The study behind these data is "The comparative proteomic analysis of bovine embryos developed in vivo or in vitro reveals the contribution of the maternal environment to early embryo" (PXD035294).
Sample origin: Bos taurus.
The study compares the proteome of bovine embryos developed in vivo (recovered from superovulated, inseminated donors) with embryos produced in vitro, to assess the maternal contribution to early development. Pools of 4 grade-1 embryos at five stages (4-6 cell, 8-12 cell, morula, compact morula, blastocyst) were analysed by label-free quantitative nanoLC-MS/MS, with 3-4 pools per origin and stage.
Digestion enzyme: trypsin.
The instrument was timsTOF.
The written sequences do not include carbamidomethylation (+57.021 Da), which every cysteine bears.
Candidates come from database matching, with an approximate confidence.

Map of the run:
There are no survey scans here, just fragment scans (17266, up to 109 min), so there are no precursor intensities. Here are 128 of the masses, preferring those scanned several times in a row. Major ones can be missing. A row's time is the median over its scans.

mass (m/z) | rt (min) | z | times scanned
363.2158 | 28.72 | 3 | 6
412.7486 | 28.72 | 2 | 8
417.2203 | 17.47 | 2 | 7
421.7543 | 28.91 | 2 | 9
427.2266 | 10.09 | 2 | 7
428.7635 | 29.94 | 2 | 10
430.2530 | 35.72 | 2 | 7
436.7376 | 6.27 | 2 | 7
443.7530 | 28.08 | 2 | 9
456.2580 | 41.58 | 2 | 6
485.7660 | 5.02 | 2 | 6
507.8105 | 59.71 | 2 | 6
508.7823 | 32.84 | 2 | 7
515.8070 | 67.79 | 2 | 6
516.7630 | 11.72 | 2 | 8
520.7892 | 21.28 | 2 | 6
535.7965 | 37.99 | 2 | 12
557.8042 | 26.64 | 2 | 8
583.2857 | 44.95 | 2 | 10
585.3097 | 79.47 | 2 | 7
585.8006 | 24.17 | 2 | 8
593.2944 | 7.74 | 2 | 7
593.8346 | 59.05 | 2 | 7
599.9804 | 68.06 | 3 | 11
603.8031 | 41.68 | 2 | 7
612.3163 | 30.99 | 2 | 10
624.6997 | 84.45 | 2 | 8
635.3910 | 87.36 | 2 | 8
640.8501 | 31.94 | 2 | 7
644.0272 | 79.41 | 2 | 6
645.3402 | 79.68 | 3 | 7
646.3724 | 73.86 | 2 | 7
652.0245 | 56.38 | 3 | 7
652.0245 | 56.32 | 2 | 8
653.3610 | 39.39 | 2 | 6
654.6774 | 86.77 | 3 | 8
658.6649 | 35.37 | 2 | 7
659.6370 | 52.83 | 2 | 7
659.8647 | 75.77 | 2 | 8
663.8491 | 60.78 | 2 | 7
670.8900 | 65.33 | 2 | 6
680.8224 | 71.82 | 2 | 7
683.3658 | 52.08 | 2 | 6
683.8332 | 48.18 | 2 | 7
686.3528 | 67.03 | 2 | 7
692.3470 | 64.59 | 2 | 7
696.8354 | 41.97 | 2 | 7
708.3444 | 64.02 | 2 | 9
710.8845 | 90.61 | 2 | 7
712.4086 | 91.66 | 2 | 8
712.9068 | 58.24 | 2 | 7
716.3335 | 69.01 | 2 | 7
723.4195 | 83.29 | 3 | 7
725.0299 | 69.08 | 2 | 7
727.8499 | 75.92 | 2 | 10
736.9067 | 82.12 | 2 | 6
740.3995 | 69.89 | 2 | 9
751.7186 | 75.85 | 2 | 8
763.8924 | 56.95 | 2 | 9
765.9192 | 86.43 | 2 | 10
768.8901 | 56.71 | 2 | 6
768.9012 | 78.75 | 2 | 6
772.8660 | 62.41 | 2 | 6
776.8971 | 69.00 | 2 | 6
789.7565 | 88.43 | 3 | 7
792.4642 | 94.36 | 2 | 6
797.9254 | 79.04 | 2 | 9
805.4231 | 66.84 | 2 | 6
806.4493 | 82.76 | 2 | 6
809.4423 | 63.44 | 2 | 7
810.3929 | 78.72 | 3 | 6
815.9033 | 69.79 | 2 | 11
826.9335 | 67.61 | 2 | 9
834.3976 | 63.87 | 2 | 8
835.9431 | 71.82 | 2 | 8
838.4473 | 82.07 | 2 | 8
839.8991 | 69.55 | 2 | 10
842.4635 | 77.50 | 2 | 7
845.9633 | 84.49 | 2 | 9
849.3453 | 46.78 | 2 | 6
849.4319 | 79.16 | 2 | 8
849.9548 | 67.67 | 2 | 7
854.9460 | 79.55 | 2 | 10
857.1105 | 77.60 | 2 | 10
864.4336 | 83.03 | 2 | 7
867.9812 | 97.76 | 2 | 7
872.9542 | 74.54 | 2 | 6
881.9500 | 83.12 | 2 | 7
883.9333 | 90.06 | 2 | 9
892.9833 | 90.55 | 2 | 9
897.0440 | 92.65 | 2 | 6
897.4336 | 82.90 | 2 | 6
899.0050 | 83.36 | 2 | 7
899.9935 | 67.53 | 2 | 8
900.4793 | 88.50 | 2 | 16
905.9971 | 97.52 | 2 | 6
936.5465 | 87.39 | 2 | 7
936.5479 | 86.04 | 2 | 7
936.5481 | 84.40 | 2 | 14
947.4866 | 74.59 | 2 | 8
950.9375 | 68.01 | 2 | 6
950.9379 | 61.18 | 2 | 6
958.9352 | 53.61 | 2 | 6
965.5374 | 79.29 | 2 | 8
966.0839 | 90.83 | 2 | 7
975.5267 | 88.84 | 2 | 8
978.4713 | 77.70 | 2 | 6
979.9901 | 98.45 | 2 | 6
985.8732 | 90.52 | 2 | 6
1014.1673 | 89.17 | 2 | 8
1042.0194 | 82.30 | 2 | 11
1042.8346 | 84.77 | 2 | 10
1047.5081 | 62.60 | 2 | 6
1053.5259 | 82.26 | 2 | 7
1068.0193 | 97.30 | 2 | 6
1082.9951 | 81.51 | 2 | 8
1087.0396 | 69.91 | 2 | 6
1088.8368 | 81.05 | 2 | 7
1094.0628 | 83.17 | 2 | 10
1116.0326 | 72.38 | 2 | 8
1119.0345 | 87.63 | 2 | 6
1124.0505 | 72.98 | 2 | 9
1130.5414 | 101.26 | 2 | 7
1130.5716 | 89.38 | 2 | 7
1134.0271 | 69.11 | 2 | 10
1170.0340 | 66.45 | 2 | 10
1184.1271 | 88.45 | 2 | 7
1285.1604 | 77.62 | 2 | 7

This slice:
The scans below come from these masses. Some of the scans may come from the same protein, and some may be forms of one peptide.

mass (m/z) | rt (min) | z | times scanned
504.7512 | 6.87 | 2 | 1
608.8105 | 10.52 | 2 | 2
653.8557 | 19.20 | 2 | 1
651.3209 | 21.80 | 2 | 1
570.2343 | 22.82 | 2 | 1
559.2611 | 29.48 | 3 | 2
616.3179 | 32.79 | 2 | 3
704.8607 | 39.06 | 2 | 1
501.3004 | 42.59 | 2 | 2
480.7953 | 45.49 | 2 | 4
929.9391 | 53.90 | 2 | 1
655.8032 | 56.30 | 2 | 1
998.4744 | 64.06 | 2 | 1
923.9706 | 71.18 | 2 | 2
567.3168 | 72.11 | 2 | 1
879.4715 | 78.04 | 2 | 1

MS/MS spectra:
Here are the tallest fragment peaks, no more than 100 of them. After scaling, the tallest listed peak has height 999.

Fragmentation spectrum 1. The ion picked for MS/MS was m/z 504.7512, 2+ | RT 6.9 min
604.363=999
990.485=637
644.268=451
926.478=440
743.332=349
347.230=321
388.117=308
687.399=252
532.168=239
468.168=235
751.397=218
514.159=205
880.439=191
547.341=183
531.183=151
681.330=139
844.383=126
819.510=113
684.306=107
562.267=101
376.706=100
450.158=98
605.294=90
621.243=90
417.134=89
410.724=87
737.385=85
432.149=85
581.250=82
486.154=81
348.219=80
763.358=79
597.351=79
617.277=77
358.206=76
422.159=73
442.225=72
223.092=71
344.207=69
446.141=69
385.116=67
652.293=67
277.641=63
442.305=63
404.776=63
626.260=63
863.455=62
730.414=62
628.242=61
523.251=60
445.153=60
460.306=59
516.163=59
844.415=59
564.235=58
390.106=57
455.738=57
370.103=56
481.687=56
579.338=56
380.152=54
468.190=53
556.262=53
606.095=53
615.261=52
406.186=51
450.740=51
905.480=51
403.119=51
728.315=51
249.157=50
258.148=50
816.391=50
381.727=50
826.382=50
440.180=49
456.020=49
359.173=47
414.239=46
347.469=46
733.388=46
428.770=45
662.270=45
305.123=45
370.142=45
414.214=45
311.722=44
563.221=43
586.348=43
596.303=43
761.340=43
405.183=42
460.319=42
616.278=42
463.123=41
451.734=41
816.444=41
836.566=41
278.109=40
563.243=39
Peptide call: QEM(ox)GSIVTK
Confidence in the match: 99%
Identified fragments: y3 (347.230), y4 (460.319), y5 (547.341), y6 (604.363), y7 (751.397), y8 (880.439), b6 (662.270), b7 (761.340), y4-H2O (442.305), y6-H2O (586.348), y7-CH4SO (687.399), y7-H2O (733.388), y8-CH4SO (816.444), b3-NH3 (388.117), b5-H2O (531.183), b5-NH3 (532.168), b6-H2O (644.268), b7-H2O (743.332), b8-H2O (844.383)

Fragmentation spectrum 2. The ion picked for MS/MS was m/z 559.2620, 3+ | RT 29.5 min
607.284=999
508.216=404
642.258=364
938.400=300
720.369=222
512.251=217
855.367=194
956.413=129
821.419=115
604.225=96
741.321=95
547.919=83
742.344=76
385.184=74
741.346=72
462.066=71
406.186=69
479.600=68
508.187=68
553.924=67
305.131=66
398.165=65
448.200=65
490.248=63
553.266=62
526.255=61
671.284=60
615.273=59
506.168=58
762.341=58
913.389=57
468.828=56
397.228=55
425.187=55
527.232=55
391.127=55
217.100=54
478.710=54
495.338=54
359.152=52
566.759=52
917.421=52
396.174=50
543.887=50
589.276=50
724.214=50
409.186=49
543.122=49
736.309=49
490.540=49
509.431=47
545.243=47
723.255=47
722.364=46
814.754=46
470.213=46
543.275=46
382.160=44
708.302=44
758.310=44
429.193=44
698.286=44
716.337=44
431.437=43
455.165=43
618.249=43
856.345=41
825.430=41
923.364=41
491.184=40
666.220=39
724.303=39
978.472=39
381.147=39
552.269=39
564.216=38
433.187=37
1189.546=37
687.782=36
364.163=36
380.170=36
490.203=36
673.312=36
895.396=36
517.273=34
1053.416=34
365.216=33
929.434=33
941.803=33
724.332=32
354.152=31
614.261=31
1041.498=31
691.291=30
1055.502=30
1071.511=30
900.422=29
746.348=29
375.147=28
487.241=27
Peptide call: FNAHGDVNTIVCNSK
Confidence in the match: 99%
Identified fragments: y4 (508.216), y5 (607.284), y6 (720.369), y7 (821.419), b4 (470.213), b5 (527.232), b6 (642.258), b7 (741.321), b8 (855.367), b9 (956.413), b9^2 (478.710), y4-H2O (490.203), y4-NH3 (491.184), y5-H2O (589.276), y10-NH3^2 (566.759), y11-NH3 (1189.546), b7-NH3 (724.303), b9-H2O (938.400), b10-H2O^2 (526.255), a6 (614.261), parent-H2O^3 (553.266), int AHGD (381.147)

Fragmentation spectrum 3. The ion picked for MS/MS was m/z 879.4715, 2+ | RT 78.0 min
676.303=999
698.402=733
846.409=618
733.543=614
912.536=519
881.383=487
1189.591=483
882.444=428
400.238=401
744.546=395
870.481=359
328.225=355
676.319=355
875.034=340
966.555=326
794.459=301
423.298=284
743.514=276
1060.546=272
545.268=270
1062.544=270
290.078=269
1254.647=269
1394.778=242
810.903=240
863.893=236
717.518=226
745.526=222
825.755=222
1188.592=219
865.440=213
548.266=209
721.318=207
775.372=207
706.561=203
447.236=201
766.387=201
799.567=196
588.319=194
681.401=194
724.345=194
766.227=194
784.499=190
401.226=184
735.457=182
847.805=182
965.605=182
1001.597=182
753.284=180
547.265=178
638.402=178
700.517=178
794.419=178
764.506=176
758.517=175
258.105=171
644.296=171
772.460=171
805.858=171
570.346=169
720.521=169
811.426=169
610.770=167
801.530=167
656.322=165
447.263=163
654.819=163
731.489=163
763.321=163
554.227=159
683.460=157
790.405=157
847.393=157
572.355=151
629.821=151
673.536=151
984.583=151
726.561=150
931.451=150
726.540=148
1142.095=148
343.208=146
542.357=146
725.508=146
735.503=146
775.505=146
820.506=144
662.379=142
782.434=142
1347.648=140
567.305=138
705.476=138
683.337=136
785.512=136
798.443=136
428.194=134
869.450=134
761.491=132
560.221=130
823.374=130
Peptide call: LLTLEQLTAVEM(ox)GAPR
Confidence in the match: 99%
Identified fragments: y3 (343.208), y5 (547.265), y6 (676.303), y7 (775.372), y8 (846.409), y10 (1060.546), y11 (1188.592), y14^2 (766.387), b3 (328.225), b5 (570.346), b6 (698.402), b8 (912.536), b4-H2O (423.298), b7-NH3 (794.459), b9-NH3 (966.555)

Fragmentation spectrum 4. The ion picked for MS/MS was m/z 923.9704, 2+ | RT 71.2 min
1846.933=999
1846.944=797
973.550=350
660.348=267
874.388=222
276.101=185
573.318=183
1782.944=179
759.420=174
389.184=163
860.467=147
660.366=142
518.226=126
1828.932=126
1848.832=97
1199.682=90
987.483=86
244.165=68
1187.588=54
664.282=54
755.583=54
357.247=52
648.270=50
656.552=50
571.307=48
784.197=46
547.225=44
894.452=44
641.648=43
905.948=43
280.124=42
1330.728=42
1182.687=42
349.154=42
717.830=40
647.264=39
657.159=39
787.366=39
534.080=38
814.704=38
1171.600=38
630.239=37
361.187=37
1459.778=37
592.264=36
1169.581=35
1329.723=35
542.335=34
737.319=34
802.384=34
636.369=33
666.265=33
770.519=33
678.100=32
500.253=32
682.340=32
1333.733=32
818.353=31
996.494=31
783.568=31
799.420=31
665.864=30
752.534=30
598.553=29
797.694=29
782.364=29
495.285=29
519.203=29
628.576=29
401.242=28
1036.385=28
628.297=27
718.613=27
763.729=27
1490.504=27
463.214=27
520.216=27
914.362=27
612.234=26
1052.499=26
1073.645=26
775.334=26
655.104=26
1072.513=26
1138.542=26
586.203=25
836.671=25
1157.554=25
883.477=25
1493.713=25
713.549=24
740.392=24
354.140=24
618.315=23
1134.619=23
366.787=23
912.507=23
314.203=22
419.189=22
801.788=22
Peptide call: M(ox)QLEEQVLTVSSEIPK
Confidence in the match: 99%
Identified fragments: y2 (244.165), y3 (357.247), y5 (573.318), y6 (660.348), y7 (759.420), y8 (860.467), y9 (973.550), y12 (1329.723), b2 (276.101), b3 (389.184), b4 (518.226), b5 (647.264), b6 (775.334), b7 (874.388), b8 (987.483), b10 (1187.588), y11-H2O (1182.687), b5-NH3 (630.239), b10-H2O (1169.581), a3 (361.187), parent (1846.933), int VLT (314.203), y12 M+1 (1330.728)

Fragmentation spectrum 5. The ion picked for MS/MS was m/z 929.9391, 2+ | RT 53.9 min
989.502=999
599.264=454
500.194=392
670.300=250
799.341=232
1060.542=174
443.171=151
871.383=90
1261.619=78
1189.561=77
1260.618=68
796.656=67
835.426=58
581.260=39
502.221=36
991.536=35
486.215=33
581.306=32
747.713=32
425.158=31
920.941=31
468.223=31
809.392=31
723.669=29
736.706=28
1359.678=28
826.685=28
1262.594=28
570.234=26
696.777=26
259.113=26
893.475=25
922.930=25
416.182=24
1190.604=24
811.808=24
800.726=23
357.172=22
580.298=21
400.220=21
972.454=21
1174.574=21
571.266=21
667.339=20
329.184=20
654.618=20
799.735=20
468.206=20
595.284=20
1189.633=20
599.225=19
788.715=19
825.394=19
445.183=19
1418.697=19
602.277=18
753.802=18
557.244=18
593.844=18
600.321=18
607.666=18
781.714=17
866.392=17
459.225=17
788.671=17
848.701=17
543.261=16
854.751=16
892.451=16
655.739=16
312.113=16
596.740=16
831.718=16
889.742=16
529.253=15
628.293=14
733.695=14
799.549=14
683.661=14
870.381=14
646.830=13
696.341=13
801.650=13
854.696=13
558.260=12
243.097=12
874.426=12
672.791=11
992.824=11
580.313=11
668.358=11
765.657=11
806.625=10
Peptide call: (ac)-AEAEGVAEAPGPASGQTFK
Confidence in the match: 99%
Identified fragments: y5 (580.313), y6 (667.339), y8 (835.426), y9 (892.451), y10 (989.502), y11 (1060.542), y13 (1260.618), y14 (1359.678), b2 (243.097), b4 (443.171), b5 (500.194), b6 (599.264), b7 (670.300), b8 (799.341), b9 (870.381), y9-H2O (874.426), b6-H2O (581.260), a6 (571.266), parent-H2O^2 (920.941), y13 M+1 (1261.619)

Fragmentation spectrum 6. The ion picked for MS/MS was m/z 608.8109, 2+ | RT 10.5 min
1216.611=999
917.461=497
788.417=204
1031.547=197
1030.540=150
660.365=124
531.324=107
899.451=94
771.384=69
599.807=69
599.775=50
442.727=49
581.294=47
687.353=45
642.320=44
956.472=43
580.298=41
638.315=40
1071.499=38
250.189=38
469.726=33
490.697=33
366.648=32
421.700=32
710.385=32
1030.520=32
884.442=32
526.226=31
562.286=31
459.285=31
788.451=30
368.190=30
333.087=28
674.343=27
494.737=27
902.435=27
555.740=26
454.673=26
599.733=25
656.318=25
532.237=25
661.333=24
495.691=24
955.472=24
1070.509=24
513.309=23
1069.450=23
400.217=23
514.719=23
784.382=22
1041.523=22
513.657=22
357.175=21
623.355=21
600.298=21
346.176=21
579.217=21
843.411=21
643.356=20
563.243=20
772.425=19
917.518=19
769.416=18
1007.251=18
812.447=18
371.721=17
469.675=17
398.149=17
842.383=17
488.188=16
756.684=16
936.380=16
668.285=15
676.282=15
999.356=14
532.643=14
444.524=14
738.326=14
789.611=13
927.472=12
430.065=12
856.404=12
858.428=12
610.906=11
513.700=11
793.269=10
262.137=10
Peptide call: GEIEQERIDK
Confidence in the match: 75%
Also possible: GEIEQERLDK, 20%
Mass alone cannot separate the I and L versions.
Identified fragments, assuming the first: y2 (262.137), y4 (531.324), y5 (660.365), y6 (788.417), y7 (917.461), y8 (1030.540), y9^2 (580.298), b7 (842.383), b7^2 (421.700), b8 (955.472), b9 (1070.509), y4-H2O (513.309), y6-NH3 (771.384), y7-H2O (899.451), b6-H2O (668.285), b8-NH3^2 (469.726), parent-H2O^2 (599.807), parent-NH3^2 (600.298), parent (1216.611)

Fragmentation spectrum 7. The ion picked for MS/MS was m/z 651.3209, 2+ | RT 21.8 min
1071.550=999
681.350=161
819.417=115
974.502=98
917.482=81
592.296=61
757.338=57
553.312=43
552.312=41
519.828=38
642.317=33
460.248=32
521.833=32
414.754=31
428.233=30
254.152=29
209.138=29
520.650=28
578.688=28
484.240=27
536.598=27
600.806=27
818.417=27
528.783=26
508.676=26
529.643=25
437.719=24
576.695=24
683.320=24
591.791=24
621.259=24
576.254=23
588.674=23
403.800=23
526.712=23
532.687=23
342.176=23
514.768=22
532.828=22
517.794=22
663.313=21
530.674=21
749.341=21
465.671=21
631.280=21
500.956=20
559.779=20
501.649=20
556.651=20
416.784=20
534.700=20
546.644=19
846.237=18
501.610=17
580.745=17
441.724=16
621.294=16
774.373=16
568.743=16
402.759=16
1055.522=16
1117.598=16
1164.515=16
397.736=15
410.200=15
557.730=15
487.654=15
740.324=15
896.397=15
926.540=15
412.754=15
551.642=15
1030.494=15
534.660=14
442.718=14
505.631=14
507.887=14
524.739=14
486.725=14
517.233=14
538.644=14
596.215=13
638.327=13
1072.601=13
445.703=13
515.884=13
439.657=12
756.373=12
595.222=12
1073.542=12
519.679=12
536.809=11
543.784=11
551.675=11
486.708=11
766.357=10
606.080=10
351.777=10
Peptide call: TEPGVHEYTIR
Confidence in the match: 99%
Identified fragments: y4 (552.312), y5 (681.350), y6 (818.417), y7 (917.482), y8 (974.502), y9 (1071.550), y10^2 (600.806), b5 (484.240), b6 (621.294), y10-H2O^2 (591.791), y10-NH3^2 (592.296), parent-H2O^2 (642.317)

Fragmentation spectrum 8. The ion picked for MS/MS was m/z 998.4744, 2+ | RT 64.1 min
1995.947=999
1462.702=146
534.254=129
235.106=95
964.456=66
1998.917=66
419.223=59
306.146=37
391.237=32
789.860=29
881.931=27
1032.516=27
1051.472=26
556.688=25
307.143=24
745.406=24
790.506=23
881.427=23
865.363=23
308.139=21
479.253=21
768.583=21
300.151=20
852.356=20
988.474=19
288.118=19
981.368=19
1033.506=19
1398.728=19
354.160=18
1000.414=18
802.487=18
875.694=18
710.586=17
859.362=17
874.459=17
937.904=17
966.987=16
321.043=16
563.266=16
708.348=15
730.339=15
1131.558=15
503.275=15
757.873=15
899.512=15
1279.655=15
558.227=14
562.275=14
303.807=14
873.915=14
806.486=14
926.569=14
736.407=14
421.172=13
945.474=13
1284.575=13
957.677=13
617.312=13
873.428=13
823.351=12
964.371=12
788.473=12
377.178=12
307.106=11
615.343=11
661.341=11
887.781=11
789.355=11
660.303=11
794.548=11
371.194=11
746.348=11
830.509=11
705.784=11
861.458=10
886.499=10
Peptide call: YAAIDPSM(ox)VSAEELEVQK
Confidence in the match: 99%
Identified fragments: y4 (503.275), y6 (745.406), y7 (874.459), y8 (945.474), y9 (1032.516), y13 (1462.702), y16^2 (881.427), b2 (235.106), b3 (306.146), b4 (419.223), b5 (534.254), b8 (865.363), b9 (964.456), b10 (1051.472), parent (1995.947), int SAE (288.118), int SM(ox)VS (421.172), y16^2 M+1 (881.931)

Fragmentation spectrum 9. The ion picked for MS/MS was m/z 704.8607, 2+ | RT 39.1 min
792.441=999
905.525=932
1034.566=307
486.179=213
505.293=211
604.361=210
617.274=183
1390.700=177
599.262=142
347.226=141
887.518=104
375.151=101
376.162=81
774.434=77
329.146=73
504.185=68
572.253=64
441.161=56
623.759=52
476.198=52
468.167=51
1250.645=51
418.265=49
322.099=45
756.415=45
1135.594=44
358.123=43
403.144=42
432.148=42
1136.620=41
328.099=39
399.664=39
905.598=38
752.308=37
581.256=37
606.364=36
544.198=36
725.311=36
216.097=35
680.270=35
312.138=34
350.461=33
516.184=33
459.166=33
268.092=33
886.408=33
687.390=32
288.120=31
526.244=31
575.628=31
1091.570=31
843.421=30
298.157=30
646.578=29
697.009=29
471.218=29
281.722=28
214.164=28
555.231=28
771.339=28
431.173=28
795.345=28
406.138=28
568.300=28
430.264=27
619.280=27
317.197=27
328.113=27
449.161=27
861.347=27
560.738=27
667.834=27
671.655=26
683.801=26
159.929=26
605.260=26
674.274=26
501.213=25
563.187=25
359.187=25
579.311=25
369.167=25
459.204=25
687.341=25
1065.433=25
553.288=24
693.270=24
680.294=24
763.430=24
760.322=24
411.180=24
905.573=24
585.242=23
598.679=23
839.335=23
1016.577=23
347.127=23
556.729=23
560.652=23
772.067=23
Peptide call: GTDTELSTVSAVTK
Confidence in the match: 99%
Identified fragments: y3 (347.226), y4 (418.265), y5 (505.293), y6 (604.361), y8 (792.441), y9 (905.525), y10 (1034.566), y11 (1135.594), y11^2 (568.300), y12 (1250.645), b4 (375.151), b5 (504.185), b6 (617.274), y7-H2O (687.390), y8-H2O (774.434), y9-H2O (887.518), y13-NH3^2 (667.834), b5-H2O (486.179), b6-H2O (599.262), b9-H2O (886.408), a5 (476.198), int TVSA (359.187), int DTEL (459.204)

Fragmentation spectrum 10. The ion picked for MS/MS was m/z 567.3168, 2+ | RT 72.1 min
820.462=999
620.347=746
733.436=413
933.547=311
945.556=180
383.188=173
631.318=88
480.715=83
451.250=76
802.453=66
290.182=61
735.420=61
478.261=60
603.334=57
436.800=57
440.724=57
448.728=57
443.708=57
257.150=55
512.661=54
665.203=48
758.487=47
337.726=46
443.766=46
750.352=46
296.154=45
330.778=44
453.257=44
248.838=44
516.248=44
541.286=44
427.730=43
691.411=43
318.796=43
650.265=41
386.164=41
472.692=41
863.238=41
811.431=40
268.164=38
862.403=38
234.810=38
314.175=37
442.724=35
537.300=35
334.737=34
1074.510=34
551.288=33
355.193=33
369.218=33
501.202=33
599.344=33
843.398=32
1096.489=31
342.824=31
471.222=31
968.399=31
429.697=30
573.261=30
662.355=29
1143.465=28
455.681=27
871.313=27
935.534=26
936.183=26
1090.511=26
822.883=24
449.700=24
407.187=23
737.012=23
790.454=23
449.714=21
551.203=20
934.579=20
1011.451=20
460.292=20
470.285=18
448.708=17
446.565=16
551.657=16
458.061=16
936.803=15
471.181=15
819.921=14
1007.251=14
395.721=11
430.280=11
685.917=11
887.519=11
Peptide call: EALSLFNIAR
Confidence in the match: 90%
Identified fragments: y5 (620.347), y6 (733.436), y7 (820.462), y8 (933.547), b3 (314.175), y7-H2O (802.453), b4-H2O (383.188)

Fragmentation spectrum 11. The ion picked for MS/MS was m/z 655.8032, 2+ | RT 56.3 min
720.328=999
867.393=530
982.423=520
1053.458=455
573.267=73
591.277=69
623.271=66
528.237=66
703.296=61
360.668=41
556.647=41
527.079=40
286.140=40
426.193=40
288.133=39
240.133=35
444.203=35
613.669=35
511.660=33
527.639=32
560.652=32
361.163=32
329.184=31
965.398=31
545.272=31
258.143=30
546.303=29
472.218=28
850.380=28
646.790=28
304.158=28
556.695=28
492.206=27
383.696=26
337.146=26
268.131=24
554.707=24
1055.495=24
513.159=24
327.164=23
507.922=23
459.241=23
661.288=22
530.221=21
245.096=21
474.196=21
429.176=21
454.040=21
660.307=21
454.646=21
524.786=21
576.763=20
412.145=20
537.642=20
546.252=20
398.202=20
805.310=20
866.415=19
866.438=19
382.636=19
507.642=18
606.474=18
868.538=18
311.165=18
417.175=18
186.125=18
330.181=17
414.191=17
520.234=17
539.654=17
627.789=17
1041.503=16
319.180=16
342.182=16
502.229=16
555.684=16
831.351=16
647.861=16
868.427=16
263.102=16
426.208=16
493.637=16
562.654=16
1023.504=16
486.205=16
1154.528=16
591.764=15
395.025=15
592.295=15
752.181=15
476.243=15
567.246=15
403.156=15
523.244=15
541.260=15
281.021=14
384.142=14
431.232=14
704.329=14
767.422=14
Peptide call: GTVADFPGFDER
Confidence in the match: 99%
Identified fragments: y2 (304.158), y5 (623.271), y6 (720.328), y6^2 (360.668), y7 (867.393), y8 (982.423), y9 (1053.458), y10^2 (576.763), b3 (258.143), b4 (329.184), b5 (444.203), b6 (591.277), y6-NH3 (703.296), y7-NH3 (850.380), y8-NH3 (965.398), b3-H2O (240.133), b4-H2O (311.165), b5-H2O (426.193), b6-H2O (573.267), parent-H2O^2 (646.790), int DF (263.102), int VAD (286.140), int DFPG (417.175)

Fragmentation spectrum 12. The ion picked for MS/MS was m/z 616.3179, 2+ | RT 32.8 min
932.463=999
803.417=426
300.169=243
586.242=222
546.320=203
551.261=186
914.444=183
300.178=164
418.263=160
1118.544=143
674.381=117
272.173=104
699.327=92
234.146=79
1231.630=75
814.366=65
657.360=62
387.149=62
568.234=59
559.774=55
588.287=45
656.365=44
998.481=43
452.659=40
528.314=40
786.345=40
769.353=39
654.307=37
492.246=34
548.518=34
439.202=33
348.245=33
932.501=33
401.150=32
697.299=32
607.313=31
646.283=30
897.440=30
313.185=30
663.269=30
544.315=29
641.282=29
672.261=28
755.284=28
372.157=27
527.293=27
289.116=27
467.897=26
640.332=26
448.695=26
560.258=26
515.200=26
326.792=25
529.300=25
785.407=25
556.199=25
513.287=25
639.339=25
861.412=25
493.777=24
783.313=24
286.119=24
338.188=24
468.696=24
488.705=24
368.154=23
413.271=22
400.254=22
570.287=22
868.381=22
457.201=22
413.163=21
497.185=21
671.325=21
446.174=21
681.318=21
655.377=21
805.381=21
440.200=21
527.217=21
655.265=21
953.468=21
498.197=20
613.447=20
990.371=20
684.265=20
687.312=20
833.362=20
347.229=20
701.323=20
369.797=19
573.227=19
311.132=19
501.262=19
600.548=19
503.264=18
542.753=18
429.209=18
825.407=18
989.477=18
Peptide call: LWEEQQAISK
Confidence in the match: 99%
Identified fragments: y2 (234.146), y3 (347.229), y4 (418.263), y5 (546.320), y6 (674.381), y7 (803.417), y8 (932.463), y9 (1118.544), y9^2 (559.774), b2 (300.169), b3 (429.209), b6 (814.366), b8 (998.481), y4-H2O (400.254), y5-H2O (528.314), y5-NH3 (529.300), y6-H2O (656.365), y6-NH3 (657.360), y7-H2O (785.407), y8-H2O (914.444), y9-NH3^2 (551.261), b7-NH3 (868.381), a2 (272.173), parent-H2O^2 (607.313), parent (1231.630), int QAI (313.185), int EEQ (387.149), int EQQA (457.201), int WEEQ (573.227)

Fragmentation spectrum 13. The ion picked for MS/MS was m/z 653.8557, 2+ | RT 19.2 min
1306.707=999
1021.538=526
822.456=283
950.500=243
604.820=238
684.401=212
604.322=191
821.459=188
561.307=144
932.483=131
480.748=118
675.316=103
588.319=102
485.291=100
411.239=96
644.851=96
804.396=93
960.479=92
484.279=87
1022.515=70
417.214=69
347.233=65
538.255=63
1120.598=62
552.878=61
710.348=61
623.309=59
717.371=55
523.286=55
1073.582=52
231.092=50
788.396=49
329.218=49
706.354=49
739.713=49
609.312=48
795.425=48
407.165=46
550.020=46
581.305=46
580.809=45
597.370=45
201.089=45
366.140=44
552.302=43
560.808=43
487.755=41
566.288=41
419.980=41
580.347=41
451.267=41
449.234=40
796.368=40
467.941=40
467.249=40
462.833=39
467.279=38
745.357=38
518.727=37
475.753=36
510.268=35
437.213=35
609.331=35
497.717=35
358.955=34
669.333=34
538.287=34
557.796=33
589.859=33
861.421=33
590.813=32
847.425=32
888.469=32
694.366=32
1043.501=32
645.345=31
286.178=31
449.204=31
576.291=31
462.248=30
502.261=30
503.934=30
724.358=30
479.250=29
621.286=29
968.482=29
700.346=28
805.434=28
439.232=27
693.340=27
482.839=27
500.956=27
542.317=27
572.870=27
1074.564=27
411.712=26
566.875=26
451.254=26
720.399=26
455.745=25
Peptide call: VSVAEHSLHLSK
Confidence in the match: 99%
Identified fragments: y3 (347.233), y4 (484.279), y5 (597.370), y6 (684.401), y7 (821.459), y7^2 (411.239), y8 (950.500), y8^2 (475.753), y9 (1021.538), y10 (1120.598), y10^2 (560.808), y11^2 (604.322), b3 (286.178), b6 (623.309), b7 (710.348), b9 (960.479), b9^2 (480.748), b10 (1073.582), b11^2 (580.809), y3-H2O (329.218), y5-NH3 (580.347), y8-H2O (932.483), y8-NH3^2 (467.249), y9-H2O^2 (502.261), y10-NH3^2 (552.302), b8-H2O (805.434), parent-H2O^2 (644.851), parent-NH3^2 (645.345), parent (1306.707), int VAEH (437.213), int SLHL (451.267), y11^2 M+1 (604.820)

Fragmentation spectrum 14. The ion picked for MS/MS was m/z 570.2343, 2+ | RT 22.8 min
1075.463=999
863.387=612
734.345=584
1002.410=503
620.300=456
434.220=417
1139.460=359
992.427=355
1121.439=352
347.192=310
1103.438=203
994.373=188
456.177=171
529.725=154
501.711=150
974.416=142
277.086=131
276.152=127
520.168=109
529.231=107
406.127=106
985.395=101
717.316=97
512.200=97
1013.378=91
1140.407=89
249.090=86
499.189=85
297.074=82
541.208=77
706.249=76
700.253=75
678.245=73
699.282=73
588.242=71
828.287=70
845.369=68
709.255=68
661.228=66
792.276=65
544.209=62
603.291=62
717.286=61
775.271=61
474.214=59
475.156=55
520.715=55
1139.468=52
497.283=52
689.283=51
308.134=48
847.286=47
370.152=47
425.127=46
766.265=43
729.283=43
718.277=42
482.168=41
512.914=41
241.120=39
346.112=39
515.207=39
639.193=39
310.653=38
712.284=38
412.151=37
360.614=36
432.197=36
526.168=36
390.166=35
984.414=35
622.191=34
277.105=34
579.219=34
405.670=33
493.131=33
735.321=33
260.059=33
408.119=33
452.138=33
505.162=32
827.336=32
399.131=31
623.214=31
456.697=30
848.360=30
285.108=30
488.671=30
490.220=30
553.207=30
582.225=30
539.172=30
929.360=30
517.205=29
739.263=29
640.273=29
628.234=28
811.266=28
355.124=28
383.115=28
Peptide call: no peptide assigned

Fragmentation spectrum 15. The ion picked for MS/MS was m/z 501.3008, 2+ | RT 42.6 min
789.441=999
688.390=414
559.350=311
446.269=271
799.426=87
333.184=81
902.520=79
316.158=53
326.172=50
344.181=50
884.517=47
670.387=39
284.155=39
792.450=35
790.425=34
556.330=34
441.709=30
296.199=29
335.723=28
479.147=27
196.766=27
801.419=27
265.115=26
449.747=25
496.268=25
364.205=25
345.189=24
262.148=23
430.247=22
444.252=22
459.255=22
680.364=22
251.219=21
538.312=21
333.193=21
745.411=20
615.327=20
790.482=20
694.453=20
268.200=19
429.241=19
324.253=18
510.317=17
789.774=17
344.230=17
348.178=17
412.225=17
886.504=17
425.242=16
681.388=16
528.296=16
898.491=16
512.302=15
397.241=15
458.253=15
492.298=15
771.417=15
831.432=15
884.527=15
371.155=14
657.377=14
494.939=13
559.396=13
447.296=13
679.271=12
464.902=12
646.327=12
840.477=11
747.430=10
Peptide call: VLTEIIASR
Confidence in the match: 99%
Identified fragments: y2 (262.148), y3 (333.184), y4 (446.269), y5 (559.350), y6 (688.390), y7 (789.441), y8 (902.520), b5 (556.330), y3-NH3 (316.158), y4-NH3 (429.241), y6-H2O (670.387), y8-H2O (884.517), b5-H2O (538.312)

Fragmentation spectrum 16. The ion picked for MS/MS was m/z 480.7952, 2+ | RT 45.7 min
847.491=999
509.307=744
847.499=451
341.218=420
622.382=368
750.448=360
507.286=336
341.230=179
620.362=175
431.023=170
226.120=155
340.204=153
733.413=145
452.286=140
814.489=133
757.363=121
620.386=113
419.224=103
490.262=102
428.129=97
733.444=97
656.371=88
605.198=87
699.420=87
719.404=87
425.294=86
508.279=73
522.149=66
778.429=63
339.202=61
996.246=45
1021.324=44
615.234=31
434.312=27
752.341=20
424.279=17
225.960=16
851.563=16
Peptide call: LPQLPAPPK
Confidence in the match: 99%
Identified fragments: y3 (341.218), y5 (509.307), y6 (622.382), y7 (750.448), y8 (847.499), b3 (339.202), b4 (452.286), b6 (620.386), b8 (814.489), y7-NH3 (733.413), b7-H2O (699.420), int PQ (226.120)

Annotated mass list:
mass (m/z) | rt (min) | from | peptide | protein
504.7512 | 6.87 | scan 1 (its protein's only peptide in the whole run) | QEM(ox)GSIVTK | CD82 (rests on one peptide)
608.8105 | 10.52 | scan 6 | GEIEQERIDK (I or L uncertain) | ATP2B1
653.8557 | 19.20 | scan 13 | VSVAEHSLHLSK | PRDX4
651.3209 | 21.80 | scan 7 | TEPGVHEYTIR | DNAJC3
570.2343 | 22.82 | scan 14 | not assigned | -
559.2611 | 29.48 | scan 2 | FNAHGDVNTIVCNSK | LGALS1
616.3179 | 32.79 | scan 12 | LWEEQQAISK | PRKCSH
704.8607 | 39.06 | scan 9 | GTDTELSTVSAVTK | NOP2
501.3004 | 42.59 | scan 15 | VLTEIIASR | ANXA5
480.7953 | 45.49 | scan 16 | LPQLPAPPK | MICOS13
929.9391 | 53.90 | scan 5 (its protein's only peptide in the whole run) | (ac)-AEAEGVAEAPGPASGQTFK | RETREG3 (rests on one peptide)
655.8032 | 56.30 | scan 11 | GTVADFPGFDER | ANXA5
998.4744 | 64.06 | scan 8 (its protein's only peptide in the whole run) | YAAIDPSM(ox)VSAEELEVQK | SPG21 (rests on one peptide)
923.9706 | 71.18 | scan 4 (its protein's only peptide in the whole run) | M(ox)QLEEQVLTVSSEIPK | RINT1 (rests on one peptide)
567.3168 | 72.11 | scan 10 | EALSLFNIAR | NOP2
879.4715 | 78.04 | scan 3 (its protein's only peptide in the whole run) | LLTLEQLTAVEM(ox)GAPR | NUDT16 (rests on one peptide)

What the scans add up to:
- Scans 9 and 10: 2 peptides of Nucleolar protein 1 (NOP2, F1N3G2). These scans cover residues 100-109 and 668-681 of its 830 residues.
- Scans 11 and 15: 2 peptides of Annexin A5 (ANXA5, P81287). These scans cover residues 7-18 and 109-117 of its 321 residues.